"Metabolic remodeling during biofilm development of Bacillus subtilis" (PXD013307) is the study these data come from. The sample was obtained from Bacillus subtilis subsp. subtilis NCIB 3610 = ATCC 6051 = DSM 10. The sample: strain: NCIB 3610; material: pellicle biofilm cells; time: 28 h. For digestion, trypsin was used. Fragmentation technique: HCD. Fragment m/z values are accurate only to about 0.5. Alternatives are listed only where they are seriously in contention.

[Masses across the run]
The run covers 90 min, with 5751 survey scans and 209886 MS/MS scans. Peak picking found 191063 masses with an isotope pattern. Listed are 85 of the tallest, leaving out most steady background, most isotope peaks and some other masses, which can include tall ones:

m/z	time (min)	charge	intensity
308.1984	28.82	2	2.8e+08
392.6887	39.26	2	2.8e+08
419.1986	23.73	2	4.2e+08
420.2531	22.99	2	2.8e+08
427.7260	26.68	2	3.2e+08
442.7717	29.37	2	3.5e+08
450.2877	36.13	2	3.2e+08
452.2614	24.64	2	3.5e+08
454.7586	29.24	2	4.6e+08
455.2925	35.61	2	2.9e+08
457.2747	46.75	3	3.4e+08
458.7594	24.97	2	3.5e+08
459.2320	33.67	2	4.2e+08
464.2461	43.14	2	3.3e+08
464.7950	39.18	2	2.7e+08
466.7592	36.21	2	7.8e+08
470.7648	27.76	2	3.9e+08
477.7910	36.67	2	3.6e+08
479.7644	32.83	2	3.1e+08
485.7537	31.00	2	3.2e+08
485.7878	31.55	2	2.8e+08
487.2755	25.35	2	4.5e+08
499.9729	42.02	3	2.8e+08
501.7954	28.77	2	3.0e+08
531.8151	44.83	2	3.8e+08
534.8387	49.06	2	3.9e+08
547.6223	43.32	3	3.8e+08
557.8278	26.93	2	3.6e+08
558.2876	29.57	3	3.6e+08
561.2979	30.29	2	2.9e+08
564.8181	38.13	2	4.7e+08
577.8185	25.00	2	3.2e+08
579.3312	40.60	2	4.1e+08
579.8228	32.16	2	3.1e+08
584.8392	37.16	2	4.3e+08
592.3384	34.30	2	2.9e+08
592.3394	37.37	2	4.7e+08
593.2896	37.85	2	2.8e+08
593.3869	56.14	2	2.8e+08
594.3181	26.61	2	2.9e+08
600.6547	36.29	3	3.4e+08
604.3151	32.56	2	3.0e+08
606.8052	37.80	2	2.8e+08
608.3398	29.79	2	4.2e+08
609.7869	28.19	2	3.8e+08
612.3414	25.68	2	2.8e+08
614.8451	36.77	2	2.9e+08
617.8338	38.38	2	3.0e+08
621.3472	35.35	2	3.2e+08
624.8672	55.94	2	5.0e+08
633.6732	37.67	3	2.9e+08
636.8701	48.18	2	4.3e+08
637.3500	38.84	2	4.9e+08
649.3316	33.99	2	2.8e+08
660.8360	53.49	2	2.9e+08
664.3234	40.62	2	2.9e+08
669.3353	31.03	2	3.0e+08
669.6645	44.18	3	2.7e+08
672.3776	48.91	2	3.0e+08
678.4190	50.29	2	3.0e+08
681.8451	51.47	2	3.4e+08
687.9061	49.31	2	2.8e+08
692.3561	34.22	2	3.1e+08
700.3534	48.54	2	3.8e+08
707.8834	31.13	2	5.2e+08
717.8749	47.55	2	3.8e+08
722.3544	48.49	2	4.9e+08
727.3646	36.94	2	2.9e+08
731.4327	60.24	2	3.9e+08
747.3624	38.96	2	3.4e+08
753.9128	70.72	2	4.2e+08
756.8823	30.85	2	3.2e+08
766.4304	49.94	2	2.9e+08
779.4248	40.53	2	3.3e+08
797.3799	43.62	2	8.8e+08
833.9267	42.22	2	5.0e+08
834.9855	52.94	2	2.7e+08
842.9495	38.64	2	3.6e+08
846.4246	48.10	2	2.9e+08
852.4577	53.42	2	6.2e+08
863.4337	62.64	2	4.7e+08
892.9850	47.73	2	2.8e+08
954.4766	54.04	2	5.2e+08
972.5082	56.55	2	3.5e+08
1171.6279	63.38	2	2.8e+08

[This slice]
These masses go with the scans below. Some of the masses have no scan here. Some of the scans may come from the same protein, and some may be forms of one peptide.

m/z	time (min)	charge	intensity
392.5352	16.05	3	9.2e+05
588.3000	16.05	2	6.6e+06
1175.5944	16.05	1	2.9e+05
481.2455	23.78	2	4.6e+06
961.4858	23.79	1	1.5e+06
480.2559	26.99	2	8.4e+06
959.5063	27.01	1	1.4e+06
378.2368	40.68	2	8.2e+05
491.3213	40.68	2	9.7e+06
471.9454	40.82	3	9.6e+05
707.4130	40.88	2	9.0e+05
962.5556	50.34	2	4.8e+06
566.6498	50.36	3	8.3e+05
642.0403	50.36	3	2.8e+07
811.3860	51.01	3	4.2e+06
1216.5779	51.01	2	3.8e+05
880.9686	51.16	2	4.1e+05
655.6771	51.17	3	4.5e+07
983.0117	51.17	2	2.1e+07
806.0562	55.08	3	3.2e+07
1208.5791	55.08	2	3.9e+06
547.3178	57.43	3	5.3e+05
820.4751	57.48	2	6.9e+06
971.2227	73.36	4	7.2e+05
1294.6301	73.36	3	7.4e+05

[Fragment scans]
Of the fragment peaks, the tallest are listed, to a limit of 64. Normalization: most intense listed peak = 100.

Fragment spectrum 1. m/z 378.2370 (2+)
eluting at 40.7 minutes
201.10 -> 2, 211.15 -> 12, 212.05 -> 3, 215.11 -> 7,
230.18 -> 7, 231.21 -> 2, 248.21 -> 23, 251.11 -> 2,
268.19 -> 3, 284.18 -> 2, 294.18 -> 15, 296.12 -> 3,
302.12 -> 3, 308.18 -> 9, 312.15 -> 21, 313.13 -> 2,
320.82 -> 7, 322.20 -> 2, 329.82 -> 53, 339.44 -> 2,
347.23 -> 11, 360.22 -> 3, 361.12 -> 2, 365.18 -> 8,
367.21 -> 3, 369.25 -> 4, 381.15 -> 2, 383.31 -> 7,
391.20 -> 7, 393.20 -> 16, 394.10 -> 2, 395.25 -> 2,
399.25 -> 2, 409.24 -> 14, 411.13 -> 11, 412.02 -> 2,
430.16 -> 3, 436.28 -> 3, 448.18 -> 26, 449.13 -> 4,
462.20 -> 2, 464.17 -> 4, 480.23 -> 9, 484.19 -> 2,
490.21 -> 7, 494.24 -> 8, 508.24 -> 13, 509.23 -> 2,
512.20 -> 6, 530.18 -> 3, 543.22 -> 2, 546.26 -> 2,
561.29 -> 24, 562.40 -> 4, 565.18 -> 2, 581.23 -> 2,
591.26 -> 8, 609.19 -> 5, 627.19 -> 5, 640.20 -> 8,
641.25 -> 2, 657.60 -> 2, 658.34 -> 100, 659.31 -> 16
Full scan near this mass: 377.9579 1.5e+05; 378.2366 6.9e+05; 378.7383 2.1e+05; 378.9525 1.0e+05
Assigned peaks: y(2) (248.21); y(3) (347.23); y(4) (448.18); y(5) (561.29); y(6) (658.34); y(6)(2+) (329.82); b(3) (308.18); b(4) (409.24); b(5) (508.24); b(4)-H2O (391.20); a(5) (480.23); y(4) iso1 (449.13); b(5) iso1 (509.23); y(5) iso1 (562.40); y(6) iso1 (659.31)
Hits:
1. PPLTVTK [0.99]
From: Acetylornithine aminotransferase (argD, P36839)

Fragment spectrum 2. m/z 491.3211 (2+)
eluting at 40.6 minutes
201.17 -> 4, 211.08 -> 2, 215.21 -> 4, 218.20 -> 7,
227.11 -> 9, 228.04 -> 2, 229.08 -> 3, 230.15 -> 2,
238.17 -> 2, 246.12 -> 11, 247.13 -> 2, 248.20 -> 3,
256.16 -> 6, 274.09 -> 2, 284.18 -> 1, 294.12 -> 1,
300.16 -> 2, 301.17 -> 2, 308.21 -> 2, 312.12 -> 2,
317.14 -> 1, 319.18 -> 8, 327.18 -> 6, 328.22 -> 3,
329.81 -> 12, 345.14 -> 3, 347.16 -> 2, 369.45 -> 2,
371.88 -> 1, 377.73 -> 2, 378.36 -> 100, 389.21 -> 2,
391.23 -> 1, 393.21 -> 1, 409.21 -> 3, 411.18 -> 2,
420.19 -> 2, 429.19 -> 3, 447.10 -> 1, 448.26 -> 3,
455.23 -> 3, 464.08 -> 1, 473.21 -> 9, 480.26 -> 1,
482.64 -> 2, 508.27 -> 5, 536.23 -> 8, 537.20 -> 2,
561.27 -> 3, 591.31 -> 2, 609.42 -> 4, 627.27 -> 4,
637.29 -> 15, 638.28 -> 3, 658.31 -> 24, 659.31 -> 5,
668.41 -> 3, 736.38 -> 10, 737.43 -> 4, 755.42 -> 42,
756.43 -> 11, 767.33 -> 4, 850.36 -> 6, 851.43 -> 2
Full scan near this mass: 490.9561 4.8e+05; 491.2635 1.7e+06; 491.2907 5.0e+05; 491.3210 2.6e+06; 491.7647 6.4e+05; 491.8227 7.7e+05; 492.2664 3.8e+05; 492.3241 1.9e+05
Against scan 1, the neutral mass is about 226.17 Da heavier. The two peak together, so the shorter may have broken off the longer in the ion source. Recurring here: scan 1's y(2), y(4), y(5), y(6) and y(6)(2+).
Assigned peaks: y(2) (248.20); y(4) (448.26); y(5) (561.27); y(6) (658.31); y(6)(2+) (329.81); y(7) (755.42); y(7)(2+) (378.36); b(2) (227.11); y(6) iso1 (659.31); y(7) iso1 (756.43)
Hits:
1. LLPPLTVTK [0.99]
From: Acetylornithine aminotransferase (argD, P36839)

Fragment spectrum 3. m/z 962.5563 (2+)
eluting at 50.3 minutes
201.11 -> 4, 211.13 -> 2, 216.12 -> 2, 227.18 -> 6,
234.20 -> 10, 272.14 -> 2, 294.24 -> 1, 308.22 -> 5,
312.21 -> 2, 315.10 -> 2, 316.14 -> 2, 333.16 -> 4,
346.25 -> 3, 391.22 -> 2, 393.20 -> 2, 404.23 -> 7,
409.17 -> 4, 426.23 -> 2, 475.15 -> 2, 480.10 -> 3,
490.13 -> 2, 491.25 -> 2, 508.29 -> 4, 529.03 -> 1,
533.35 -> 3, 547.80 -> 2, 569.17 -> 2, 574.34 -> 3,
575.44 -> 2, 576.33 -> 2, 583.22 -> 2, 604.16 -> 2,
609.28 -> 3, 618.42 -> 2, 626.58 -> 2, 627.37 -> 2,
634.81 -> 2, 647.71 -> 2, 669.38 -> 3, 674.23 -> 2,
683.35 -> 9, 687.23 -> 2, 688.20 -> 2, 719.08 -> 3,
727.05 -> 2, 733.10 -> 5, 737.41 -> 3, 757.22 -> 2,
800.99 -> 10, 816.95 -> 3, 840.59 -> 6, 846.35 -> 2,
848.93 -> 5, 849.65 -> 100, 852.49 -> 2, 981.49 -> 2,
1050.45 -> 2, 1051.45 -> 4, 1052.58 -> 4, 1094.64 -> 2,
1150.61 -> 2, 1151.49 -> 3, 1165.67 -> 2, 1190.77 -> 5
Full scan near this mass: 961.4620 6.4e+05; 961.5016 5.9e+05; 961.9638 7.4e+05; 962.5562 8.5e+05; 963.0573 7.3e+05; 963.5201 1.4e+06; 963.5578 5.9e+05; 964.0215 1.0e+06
Relative to scan 2, the neutral mass is about 942.47 Da heavier. The peaks in common include scan 2's b(2). Moved by the same mass, divided by the ion's charge: scan 2's y(6)(2+) to 800.99 (y(15)(2+) here), y(7)(2+) to 849.65 (y(16)(2+) here).
Assigned peaks: y(2) (234.20); y(3) (333.16); y(4) (404.23); y(5) (533.35); y(15)(2+) (800.99); y(16)(2+) (849.65); b(2) (227.18)
Hits:
1. LLPPLTVTKDEIAEAVSK [0.99]
From: Acetylornithine aminotransferase (argD, P36839)

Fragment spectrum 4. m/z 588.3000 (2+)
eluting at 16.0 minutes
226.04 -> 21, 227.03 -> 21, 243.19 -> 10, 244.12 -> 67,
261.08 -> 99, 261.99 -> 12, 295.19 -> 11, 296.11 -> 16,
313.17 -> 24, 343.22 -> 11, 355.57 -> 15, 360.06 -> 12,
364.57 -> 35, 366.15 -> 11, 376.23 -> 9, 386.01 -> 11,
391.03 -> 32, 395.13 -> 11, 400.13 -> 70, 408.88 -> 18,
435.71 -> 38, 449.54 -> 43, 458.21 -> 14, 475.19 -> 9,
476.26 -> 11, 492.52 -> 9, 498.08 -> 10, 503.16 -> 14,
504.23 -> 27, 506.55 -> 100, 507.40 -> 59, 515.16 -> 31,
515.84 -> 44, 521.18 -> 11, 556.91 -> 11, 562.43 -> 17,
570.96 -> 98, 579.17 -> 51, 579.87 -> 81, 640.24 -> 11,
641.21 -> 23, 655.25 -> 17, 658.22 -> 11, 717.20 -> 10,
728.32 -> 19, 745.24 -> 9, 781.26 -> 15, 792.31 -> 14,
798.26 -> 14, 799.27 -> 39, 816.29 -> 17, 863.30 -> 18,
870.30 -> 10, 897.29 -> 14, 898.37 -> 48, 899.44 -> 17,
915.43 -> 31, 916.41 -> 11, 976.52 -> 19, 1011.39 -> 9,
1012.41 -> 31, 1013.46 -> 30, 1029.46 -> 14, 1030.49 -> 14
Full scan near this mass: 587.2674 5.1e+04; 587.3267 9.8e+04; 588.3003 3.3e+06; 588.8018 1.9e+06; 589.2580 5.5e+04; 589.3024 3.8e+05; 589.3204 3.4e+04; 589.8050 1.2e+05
Assigned peaks: y(2) (261.08); y(3) (360.06); y(6) (655.25); y(7) (792.31); y(8) (863.30); y(9) (976.52); b(3) (313.17); b(5) (521.18); b(6) (658.22); b(7) (745.24); b(8) (816.29); b(9) (915.43); b(10) (1029.46); y(3)-NH3 (343.22); b(3)-H2O (295.19); b(3)-NH3 (296.11); b(4)-H2O (366.15); b(5)-H2O (503.16); b(5)-NH3 (504.23); b(6)-H2O (640.24); b(6)-NH3 (641.21); b(7)-NH3 (728.32); b(10)-H2O (1011.39); prec-H2O(2+) (579.17); b(9) iso1 (916.41)
Hits:
1. QAIAHHSAVNQ [0.99]
From: Acetylornithine aminotransferase (argD, P36839)

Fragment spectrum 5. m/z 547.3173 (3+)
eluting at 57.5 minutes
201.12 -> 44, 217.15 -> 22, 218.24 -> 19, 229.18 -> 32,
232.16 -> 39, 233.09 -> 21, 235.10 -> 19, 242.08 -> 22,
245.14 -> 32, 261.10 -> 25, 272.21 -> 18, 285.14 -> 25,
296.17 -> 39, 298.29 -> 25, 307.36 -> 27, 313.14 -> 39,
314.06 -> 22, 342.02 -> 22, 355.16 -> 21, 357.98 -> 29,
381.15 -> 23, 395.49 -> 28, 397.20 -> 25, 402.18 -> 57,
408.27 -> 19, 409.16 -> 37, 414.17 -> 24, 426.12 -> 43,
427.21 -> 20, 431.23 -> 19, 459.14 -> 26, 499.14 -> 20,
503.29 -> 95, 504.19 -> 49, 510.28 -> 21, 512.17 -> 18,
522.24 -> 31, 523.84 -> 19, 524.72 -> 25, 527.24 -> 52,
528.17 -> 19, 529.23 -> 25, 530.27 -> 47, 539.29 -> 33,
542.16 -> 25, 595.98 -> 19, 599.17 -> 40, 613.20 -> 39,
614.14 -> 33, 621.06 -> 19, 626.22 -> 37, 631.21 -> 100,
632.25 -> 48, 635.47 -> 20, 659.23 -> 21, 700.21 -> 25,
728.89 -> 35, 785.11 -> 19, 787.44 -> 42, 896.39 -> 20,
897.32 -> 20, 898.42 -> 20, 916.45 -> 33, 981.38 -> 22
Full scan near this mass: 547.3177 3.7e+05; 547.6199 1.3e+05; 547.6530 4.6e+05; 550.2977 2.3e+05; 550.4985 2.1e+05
Assigned peaks: y(2) (232.16); y(4) (402.18); y(5) (503.29); y(6) (631.21); b(3) (313.14); b(4) (426.12); b(5) (539.29); b(8) (896.39); b(4)-H2O (408.27); b(4)-NH3 (409.16); b(5)-NH3 (522.24); a(3) (285.14); y(6) iso1 (632.25)
Hits:
1. QALLIIDEIQTGIGR [0.99]
From: Acetylornithine aminotransferase (argD, P36839)

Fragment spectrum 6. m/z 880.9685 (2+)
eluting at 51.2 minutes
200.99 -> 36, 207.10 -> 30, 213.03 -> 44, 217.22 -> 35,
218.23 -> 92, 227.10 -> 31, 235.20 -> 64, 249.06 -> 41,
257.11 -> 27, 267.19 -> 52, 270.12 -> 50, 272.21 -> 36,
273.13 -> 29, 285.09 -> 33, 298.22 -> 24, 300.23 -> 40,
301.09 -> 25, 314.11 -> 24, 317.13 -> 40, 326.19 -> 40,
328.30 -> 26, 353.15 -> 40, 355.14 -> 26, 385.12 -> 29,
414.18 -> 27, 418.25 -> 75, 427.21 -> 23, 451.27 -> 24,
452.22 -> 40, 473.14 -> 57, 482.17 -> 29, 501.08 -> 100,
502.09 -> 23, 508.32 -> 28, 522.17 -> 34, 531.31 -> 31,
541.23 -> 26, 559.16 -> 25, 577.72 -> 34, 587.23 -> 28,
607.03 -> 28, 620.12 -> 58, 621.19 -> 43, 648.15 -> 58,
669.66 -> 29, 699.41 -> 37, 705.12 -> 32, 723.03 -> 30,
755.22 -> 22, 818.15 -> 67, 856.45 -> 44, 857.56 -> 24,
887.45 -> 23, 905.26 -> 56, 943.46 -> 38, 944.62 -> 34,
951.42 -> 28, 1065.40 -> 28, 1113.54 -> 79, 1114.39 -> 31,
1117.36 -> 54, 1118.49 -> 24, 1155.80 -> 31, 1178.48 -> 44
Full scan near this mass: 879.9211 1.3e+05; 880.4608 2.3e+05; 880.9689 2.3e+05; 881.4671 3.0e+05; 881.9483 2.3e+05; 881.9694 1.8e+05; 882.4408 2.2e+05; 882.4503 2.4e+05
Assigned peaks: y(3) (317.13); y(4) (418.25); y(5) (531.31); y(8) (856.45); y(9) (943.46); y(11) (1113.54); y(13)(2+) (699.41); b(4) (501.08); b(5) (648.15); b(6) (705.12); b(7) (818.15); b(8) (905.26); b(10) (1117.36); b(10)(2+) (559.16); a(2) (207.10); a(4) (473.14); b(4) iso1 (502.09); y(8) iso1 (857.56); y(11) iso1 (1114.39); b(10) iso1 (1118.49)
Hits:
1. AYEHFGLSPDIITVAK [0.99]
From: Acetylornithine aminotransferase (argD, P36839)

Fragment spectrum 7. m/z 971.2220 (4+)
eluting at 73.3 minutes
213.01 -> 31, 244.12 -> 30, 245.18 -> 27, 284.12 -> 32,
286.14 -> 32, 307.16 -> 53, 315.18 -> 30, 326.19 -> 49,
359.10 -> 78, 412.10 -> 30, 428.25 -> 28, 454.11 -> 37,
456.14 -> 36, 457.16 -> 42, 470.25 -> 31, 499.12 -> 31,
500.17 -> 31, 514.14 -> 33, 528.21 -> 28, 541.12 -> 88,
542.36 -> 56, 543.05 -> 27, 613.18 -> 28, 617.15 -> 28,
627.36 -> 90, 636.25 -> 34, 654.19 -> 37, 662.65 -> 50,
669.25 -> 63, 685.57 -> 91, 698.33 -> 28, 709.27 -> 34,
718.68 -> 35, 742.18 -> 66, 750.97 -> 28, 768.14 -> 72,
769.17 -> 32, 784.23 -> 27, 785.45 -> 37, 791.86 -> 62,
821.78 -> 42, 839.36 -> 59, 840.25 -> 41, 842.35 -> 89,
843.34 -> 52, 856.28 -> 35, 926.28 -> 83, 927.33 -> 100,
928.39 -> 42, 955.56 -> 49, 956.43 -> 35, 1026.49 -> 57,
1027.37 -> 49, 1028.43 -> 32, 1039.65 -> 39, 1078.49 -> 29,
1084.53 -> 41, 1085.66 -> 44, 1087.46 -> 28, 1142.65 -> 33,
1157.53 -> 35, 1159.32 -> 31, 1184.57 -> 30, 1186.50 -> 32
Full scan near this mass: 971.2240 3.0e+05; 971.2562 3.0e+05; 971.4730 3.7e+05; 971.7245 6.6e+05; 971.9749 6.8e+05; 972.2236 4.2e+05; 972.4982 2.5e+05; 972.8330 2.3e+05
Assigned peaks: y(2) (307.16); y(3) (454.11); y(4) (541.12); y(5) (669.25); y(6) (768.14); y(7) (839.36); y(8) (926.28); y(9) (1039.65); y(10) (1186.50); y(21)(2+) (1078.49); b(8) (785.45); b(9) (856.28); b(10) (927.33); b(11) (1026.49); b(12) (1157.53); b(15)(2+) (750.97); y(6) iso1 (769.17); y(7) iso1 (840.25); b(10) iso1 (928.39)
Hits:
1. ALGEEGDIAAVMLETVQGEGGVNPASAEFLSAVQSFC[+57.0215]K [0.99]
From: Acetylornithine aminotransferase (argD, P36839)

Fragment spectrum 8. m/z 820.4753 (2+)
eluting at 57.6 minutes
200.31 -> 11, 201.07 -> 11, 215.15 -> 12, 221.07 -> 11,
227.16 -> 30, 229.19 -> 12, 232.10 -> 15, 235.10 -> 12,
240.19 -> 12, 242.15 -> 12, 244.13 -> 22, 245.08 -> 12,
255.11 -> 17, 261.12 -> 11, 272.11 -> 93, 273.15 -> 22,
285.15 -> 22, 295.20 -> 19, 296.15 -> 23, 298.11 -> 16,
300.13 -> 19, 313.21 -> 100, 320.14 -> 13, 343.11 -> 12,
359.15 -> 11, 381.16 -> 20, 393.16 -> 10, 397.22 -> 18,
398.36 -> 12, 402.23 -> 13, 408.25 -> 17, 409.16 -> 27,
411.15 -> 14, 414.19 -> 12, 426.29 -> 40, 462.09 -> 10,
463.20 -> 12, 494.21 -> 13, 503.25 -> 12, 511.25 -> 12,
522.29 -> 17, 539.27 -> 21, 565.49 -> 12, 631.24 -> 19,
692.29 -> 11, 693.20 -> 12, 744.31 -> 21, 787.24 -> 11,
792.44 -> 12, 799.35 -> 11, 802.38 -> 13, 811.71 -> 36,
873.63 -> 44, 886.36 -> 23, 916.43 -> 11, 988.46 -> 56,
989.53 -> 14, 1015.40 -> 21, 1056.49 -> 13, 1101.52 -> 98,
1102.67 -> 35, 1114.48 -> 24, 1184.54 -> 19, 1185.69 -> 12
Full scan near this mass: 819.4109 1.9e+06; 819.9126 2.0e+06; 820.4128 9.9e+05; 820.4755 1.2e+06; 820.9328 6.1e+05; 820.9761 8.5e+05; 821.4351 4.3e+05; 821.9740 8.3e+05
Same neutral mass as scan 5, at another charge and at about the same time. Recurring here: that scan's b(3), b(4), b(5), y(2), y(4), y(5) and y(6).
Assigned peaks: y(2) (232.10); y(4) (402.23); y(5) (503.25); y(6) (631.24); y(7) (744.31); y(8) (873.63); y(9) (988.46); y(10) (1101.52); b(3) (313.21); b(4) (426.29); b(5) (539.27); y(2)-NH3 (215.15); b(3)-H2O (295.20); b(3)-NH3 (296.15); b(4)-H2O (408.25); b(4)-NH3 (409.16); b(5)-NH3 (522.29); a(3) (285.15); a(5) (511.25); prec-H2O(2+) (811.71); y(9) iso1 (989.53); y(10) iso1 (1102.67)
Hits:
1. QALLIIDEIQTGIGR [0.99]
From: Acetylornithine aminotransferase (argD, P36839)

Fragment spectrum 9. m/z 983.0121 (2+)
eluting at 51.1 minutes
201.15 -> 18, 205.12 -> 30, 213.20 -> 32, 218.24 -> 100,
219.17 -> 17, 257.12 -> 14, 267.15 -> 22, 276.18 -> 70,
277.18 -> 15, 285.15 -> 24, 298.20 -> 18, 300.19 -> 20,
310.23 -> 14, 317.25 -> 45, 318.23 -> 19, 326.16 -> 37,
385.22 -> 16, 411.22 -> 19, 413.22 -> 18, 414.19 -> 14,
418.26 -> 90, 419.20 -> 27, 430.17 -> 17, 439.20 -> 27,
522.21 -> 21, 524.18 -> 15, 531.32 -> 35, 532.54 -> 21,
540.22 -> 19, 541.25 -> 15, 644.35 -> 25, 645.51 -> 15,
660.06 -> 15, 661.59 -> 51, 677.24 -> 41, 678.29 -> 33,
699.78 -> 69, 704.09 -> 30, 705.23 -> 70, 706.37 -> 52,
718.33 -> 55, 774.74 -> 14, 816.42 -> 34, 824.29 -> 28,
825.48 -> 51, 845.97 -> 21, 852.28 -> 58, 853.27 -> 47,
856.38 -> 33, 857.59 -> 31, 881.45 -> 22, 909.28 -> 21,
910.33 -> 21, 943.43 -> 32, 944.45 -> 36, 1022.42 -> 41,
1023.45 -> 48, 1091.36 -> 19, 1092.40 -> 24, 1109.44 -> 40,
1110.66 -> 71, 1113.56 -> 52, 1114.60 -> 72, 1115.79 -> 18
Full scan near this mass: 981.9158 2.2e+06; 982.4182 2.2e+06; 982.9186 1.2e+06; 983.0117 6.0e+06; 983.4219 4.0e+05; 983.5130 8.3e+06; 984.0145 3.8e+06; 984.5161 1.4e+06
Relative to scan 6, the neutral mass is about 204.09 Da heavier. Recurring here: that scan's y(3), y(4), y(5), y(8), y(9) and y(11). Shifted by that mass: scan 6's b(4) to 705.23 (b(6) here), b(5) to 852.28 (b(7) here), b(6) to 909.28 (b(8) here), b(7) to 1022.42 (b(9) here), b(8) to 1109.44 (b(10) here).
Assigned peaks: y(2) (218.24); y(3) (317.25); y(4) (418.26); y(5) (531.32); y(6) (644.35); y(8) (856.38); y(9) (943.43); y(11) (1113.56); b(2) (205.12); b(3) (276.18); b(4) (439.20); b(6) (705.23); b(7) (852.28); b(8) (909.28); b(9) (1022.42); b(10) (1109.44); y(3)-NH3 (300.19); b(10)-H2O (1091.36); a(4) (411.22); a(5) (540.22); a(6) (677.24); a(7) (824.29); y(16)(2+) or a(8) (881.45); y(4) iso1 (419.20)
Hits:
1. GFAYEHFGLSPDIITVAK [0.99]
From: Acetylornithine aminotransferase (argD, P36839)

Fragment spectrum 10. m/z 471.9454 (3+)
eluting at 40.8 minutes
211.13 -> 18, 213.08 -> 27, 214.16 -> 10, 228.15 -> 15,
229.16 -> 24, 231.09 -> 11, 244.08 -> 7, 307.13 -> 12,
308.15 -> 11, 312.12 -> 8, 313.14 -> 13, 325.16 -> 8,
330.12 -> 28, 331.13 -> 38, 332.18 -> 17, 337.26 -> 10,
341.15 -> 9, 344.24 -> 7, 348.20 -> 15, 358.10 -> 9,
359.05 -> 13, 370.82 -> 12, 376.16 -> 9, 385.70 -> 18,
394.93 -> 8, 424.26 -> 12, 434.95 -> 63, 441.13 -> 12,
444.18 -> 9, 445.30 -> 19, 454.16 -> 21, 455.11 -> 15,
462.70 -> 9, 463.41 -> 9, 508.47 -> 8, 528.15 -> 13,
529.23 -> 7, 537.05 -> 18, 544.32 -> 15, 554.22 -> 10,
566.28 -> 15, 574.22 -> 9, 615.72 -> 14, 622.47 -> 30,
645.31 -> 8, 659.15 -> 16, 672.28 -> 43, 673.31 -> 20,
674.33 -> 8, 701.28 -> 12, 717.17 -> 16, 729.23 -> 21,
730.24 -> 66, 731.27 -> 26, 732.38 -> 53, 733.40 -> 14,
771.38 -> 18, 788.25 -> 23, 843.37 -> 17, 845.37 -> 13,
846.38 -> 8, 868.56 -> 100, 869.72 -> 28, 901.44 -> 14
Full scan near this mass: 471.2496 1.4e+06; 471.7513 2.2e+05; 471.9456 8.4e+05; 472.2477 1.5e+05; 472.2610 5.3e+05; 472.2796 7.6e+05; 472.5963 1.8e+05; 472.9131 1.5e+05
Assigned peaks: y(3) (332.18); y(4) (445.30); y(5) (544.32); y(7) (672.28); y(8) (771.38); y(9) (868.56); y(9)(2+) (434.95); y(10)(2+) (508.47); y(11)(2+) (537.05); y(13)(2+) (622.47); b(3) (228.15); y(7) iso1 (673.31); y(9) iso1 (869.72)
Hits:
1. GLGNGFPVGAVIGKK [0.99]
From: Acetylornithine aminotransferase (argD, P36839)

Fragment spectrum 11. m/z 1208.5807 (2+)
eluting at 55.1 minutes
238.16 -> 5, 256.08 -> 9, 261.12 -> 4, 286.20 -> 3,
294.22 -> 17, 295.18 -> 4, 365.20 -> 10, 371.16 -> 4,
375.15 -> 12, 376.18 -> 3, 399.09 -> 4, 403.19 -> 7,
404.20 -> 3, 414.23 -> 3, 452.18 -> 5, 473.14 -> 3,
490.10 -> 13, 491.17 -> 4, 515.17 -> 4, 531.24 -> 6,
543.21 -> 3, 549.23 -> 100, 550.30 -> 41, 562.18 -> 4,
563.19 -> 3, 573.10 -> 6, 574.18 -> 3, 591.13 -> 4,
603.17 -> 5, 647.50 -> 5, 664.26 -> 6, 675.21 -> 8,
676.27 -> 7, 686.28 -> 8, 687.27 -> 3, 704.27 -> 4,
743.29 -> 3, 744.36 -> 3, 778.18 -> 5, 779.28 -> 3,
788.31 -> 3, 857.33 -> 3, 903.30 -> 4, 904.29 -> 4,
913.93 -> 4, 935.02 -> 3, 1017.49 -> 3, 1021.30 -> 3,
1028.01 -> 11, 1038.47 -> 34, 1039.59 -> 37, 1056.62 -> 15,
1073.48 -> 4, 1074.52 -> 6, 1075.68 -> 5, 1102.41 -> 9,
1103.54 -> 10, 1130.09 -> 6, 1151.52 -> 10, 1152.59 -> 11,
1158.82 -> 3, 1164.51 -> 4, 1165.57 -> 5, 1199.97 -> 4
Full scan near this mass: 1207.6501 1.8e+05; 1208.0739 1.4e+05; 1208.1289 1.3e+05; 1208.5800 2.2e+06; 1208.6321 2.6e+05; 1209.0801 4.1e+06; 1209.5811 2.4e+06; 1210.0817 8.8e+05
Assigned peaks: y(2) (294.22); y(3) (365.20); y(4) (452.18); y(5) (549.23); y(6) (664.26); y(7) (778.18); y(9) (1038.47); y(10) (1151.52); b(6) (591.13); b(7) (704.27); b(11) (1102.41); y(5)-H2O (531.24); b(6)-H2O (573.10); b(7)-H2O (686.28); b(8)-H2O (743.29); y(5) iso1 (550.30); y(7) iso1 (779.28)
Hits:
1. TGFGPMLGGFHYLPYNDPSAFK [0.99]
From: Acetylornithine aminotransferase (argD, P36839)

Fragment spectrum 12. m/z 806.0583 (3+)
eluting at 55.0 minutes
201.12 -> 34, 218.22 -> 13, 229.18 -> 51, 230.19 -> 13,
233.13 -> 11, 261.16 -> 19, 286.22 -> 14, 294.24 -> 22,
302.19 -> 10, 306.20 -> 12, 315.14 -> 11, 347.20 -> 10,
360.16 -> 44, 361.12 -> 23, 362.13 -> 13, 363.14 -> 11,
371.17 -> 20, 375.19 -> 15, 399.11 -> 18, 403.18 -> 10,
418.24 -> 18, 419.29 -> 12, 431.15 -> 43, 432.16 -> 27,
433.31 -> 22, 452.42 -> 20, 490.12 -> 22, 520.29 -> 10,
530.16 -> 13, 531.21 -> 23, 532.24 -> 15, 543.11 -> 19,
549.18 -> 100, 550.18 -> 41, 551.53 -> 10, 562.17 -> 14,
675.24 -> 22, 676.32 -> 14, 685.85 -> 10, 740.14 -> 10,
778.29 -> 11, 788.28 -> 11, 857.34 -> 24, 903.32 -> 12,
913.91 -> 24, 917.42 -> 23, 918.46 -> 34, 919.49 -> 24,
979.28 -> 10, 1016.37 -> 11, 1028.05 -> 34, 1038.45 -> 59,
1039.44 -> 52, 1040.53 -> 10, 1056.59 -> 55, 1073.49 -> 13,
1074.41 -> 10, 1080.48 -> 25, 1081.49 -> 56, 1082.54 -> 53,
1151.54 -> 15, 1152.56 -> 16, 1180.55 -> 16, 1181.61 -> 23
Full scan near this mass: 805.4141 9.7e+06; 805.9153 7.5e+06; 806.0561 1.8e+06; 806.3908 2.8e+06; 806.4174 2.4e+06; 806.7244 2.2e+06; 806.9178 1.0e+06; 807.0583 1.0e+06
Same neutral mass as scan 11, in a different charge state and at about the same time. The peaks in common include scan 11's y(2), y(4), y(5), y(7), y(9) and y(10).
Assigned peaks: y(2) (294.24); y(4) (452.42); y(5) (549.18); y(7) (778.29); y(9) (1038.45); y(10) (1151.54); y(15)(2+) (857.34); y(16)(2+) (913.91); y(17)(2+) (979.28); b(3) (306.20); y(3)-H2O (347.20); y(5)-H2O (531.21); y(5) iso1 (550.18)
Hits:
1. TGFGPMLGGFHYLPYNDPSAFK [0.90]
From: Acetylornithine aminotransferase (argD, P36839)

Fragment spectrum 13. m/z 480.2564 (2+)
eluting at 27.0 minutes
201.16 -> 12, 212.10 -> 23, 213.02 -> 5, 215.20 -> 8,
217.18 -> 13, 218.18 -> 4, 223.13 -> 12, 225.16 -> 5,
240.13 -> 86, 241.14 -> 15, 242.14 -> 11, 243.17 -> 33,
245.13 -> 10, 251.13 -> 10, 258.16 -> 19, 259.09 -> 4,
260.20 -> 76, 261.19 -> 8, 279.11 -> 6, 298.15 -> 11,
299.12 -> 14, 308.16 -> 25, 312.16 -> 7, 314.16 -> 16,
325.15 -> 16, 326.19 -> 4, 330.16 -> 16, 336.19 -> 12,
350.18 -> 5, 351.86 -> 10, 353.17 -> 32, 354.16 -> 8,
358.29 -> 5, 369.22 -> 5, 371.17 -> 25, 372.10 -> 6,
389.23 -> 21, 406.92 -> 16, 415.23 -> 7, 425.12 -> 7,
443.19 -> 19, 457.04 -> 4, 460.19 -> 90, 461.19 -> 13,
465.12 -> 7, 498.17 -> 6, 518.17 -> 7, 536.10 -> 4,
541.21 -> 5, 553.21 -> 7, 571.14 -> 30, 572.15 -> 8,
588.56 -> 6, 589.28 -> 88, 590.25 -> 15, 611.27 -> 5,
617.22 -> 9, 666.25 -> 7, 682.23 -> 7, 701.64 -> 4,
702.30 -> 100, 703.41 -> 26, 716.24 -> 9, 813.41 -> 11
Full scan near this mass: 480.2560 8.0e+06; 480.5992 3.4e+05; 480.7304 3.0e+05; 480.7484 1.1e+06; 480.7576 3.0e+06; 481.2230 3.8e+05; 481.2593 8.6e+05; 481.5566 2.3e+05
Assigned peaks: y(2) (260.20); y(3) (389.23); y(4) (460.19); y(5) (589.28); y(6) (702.30); y(6)(2+) (351.86); b(2) (258.16); b(3) (371.17); b(7) (813.41); y(2)-NH3 (243.17); y(4)-NH3 (443.19); b(2)-H2O (240.13); b(3)-H2O (353.17); b(5)-H2O (553.21); b(6)-H2O (682.23); y(4) iso1 (461.19); y(5) iso1 (590.25); y(6) iso1 (703.41)
Hits:
1. EQLEAELK [0.90]
2. EQIEEALK [0.05]
Different peptides fit this precursor.
From: Acetylornithine aminotransferase (argD, P36839)

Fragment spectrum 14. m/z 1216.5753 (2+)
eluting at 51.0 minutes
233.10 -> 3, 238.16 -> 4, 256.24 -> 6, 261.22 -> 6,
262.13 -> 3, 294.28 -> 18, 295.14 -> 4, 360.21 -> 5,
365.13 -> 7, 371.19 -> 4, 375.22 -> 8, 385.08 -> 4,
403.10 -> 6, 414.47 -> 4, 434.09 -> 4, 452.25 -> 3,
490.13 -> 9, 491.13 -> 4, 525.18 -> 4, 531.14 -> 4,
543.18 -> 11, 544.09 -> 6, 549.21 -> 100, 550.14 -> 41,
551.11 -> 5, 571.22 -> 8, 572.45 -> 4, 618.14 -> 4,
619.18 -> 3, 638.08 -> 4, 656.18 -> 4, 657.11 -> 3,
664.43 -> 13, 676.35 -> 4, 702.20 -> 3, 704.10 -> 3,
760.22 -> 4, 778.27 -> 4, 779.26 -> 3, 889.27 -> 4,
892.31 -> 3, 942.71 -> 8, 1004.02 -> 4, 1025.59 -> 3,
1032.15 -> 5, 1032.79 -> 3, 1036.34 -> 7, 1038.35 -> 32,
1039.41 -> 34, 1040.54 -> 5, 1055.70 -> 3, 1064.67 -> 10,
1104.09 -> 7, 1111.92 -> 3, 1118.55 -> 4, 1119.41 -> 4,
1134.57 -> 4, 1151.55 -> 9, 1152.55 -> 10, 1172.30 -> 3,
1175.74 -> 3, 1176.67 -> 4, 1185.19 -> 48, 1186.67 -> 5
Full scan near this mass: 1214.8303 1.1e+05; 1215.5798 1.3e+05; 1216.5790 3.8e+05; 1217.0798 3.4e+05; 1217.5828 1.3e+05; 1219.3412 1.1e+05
Compared with scan 12, the neutral mass is about 15.98 Da heavier. Recurring here: that scan's y(2), y(4), y(5), y(7), y(9) and y(10).
Assigned peaks: y(2) (294.28); y(3) (365.13); y(4) (452.25); y(5) (549.21); y(6) (664.43); y(7) (778.27); y(9) (1038.35); y(10) (1151.55); b(11) (1118.55); b(17)(2+) (942.71); b(7)-H2O (702.20); y(5) iso1 (550.14); b(11) iso1 (1119.41)
Hits:
1. TGFGPM[+15.9949]LGGFHYLPYNDPSAFK [0.90]
From: Acetylornithine aminotransferase (argD, P36839)

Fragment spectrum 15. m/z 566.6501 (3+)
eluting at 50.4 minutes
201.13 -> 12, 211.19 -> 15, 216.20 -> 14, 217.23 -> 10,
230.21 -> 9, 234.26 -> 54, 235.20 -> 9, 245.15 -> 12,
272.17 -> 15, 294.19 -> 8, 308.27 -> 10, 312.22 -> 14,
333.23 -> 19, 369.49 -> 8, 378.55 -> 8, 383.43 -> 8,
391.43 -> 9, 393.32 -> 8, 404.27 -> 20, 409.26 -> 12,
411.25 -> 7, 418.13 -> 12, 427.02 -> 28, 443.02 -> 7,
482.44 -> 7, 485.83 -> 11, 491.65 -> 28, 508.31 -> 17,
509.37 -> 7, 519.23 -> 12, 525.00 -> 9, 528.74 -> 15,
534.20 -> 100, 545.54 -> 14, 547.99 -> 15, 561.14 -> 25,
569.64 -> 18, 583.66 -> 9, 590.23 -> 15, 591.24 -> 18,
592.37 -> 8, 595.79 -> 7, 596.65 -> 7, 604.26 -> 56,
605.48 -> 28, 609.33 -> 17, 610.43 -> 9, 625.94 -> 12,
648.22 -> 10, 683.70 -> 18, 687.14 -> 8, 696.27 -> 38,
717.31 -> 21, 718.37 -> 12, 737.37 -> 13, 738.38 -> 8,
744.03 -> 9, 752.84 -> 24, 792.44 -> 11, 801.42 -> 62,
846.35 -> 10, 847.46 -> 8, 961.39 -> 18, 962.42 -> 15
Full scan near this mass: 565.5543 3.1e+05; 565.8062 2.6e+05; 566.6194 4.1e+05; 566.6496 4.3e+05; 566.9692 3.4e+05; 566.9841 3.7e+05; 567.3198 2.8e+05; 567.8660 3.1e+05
Compared with scan 3, the neutral mass is about 226.17 Da lighter. The two peak together, so the shorter may have broken off the longer in the ion source. Recurring here: that scan's y(2), y(3), y(4) and y(15)(2+).
Assigned peaks: y(2) (234.26); y(3) (333.23); y(4) (404.27); y(6) (604.26); y(7) (717.31); y(8) (846.35); y(9) (961.39); y(10)(2+) (545.54); y(11)(2+) (595.79); y(13)(2+) (696.27); y(15)(2+) (801.42); y(15)(3+) (534.20); b(3) (308.27); b(4) (409.26); b(5) (508.31); b(6) (609.33); b(7) (737.37); b(7)(2+) (369.49); b(8)(2+) (427.02); b(10)(2+) (547.99); b(11)(2+) (583.66); b(9)-H2O(2+) (482.44); b(5) iso1 (509.37); b(6) iso1 (610.43); y(7) iso1 (718.37); b(7) iso1 (738.38)
Hits:
1. PPLTVTKDEIAEAVSK [0.99]
From: Acetylornithine aminotransferase (argD, P36839)

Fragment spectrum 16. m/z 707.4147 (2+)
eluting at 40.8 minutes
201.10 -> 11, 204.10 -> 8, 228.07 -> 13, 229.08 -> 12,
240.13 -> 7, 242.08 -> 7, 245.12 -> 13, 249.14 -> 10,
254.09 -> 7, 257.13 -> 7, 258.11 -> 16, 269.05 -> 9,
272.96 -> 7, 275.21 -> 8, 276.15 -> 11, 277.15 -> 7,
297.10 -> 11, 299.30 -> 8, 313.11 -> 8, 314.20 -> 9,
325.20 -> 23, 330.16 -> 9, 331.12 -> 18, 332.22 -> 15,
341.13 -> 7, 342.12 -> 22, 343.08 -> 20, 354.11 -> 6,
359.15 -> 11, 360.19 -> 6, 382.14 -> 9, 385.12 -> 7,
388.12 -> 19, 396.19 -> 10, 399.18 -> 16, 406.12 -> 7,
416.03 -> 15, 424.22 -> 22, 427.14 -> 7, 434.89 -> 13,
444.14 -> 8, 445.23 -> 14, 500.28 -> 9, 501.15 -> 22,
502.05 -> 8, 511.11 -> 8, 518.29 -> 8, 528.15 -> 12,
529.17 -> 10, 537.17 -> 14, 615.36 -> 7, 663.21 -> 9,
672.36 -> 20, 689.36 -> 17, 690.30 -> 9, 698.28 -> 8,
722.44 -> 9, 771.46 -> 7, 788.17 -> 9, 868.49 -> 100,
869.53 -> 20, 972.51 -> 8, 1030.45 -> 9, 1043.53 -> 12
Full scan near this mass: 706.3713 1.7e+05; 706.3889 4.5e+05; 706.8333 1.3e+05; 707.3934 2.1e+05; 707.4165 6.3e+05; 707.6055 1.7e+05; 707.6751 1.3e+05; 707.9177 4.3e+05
Same neutral mass as scan 10, in a different charge state and at about the same time. Shared peaks include scan 10's b(3), y(4), y(7), y(8), y(9) and y(9)(2+).
Assigned peaks: y(2) (275.21); y(4) (445.23); y(6) (615.36); y(7) (672.36); y(8) (771.46); y(9) (868.49); y(9)(2+) (434.89); b(3) (228.07); b(4) (342.12); b(5) (399.18); y(2)-H2O (257.13); y(2)-NH3 (258.11); b(5)-NH3 (382.14); b(6)-H2O (528.15); a(6) (518.29); y(3)-H2O or a(4) (314.20); prec-H2O(2+) (698.28); y(9) iso1 (869.53)
Hits:
1. GLGNGFPVGAVIGKK [0.99]
From: Acetylornithine aminotransferase (argD, P36839)

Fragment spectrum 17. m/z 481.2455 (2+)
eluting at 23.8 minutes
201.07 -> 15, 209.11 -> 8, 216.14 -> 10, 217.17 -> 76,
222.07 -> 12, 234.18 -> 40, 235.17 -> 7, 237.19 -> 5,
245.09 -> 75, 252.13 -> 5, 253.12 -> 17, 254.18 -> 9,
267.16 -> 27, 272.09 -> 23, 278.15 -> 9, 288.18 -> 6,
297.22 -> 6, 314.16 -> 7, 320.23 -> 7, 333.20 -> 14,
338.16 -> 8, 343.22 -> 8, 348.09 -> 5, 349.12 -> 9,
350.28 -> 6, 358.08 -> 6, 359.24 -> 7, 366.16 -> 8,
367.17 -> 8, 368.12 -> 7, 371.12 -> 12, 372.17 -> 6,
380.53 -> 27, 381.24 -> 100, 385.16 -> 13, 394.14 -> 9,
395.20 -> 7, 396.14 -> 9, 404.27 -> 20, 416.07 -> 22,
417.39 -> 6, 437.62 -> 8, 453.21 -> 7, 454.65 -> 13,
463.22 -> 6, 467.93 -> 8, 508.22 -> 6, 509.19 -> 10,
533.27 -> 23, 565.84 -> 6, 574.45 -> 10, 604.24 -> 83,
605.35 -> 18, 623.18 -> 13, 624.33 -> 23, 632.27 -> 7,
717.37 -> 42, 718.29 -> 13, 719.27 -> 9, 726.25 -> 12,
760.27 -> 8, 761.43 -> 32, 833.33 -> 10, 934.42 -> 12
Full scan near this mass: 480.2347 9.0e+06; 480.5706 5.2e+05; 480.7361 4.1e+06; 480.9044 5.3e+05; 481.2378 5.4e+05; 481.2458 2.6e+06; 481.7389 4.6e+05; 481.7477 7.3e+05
Relative to scan 15, this peptide measures about 736.45 Da lighter. Recurring here: scan 15's y(2), y(3), y(4), y(6) and y(7).
Assigned peaks: y(2) (234.18); y(3) (333.20); y(4) (404.27); y(5) (533.27); y(5)(2+) (267.16); y(6) (604.24); y(7) (717.37); y(7)(2+) (359.24); b(2) (245.09); b(3) (358.08); y(2)-H2O (216.14); a(2) (217.17); y(6) iso1 (605.35); y(7) iso1 (718.29)
Hits:
1. DEIAEAVSK [0.99]
From: Acetylornithine aminotransferase (argD, P36839)

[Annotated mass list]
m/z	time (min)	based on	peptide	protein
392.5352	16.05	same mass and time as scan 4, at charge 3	QAIAHHSAVNQ	argD
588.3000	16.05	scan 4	QAIAHHSAVNQ	argD
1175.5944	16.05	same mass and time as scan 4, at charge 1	QAIAHHSAVNQ	argD
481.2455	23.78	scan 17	DEIAEAVSK	argD
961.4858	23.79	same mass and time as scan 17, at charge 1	DEIAEAVSK	argD
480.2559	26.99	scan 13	EQLEAELK	argD
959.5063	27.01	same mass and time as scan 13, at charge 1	EQLEAELK	argD
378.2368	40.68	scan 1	PPLTVTK	argD
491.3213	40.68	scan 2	LLPPLTVTK	argD
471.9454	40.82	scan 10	GLGNGFPVGAVIGKK	argD
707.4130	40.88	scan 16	GLGNGFPVGAVIGKK	argD
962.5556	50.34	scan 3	LLPPLTVTKDEIAEAVSK	argD
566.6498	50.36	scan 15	PPLTVTKDEIAEAVSK	argD
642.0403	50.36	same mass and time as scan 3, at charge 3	LLPPLTVTKDEIAEAVSK	argD
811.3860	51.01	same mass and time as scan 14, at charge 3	TGFGPM[+15.9949]LGGFHYLPYNDPSAFK	argD
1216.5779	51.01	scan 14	TGFGPM[+15.9949]LGGFHYLPYNDPSAFK	argD
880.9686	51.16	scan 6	AYEHFGLSPDIITVAK	argD
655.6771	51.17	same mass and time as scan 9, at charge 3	GFAYEHFGLSPDIITVAK	argD
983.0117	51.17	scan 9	GFAYEHFGLSPDIITVAK	argD
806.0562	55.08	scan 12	TGFGPMLGGFHYLPYNDPSAFK	argD
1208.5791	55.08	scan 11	TGFGPMLGGFHYLPYNDPSAFK	argD
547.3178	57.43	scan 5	QALLIIDEIQTGIGR	argD
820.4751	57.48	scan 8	QALLIIDEIQTGIGR	argD
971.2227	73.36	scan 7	ALGEEGDIAAVMLETVQGEGGVNPASAEFLSAVQSFC[+57.0215]K	argD
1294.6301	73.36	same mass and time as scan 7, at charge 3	ALGEEGDIAAVMLETVQGEGGVNPASAEFLSAVQSFC[+57.0215]K	argD

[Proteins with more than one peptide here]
- Scans 1, 2, 3, 4, 5, 6, 7, 8, 9, 10, 11, 12, 13, 14, 15, 16 and 17: 13 peptides of Acetylornithine aminotransferase (argD, P36839). These scans cover residues 140-199, 202-216, 220-252, 302-309, 355-372 and 375-385 of its 385 residues.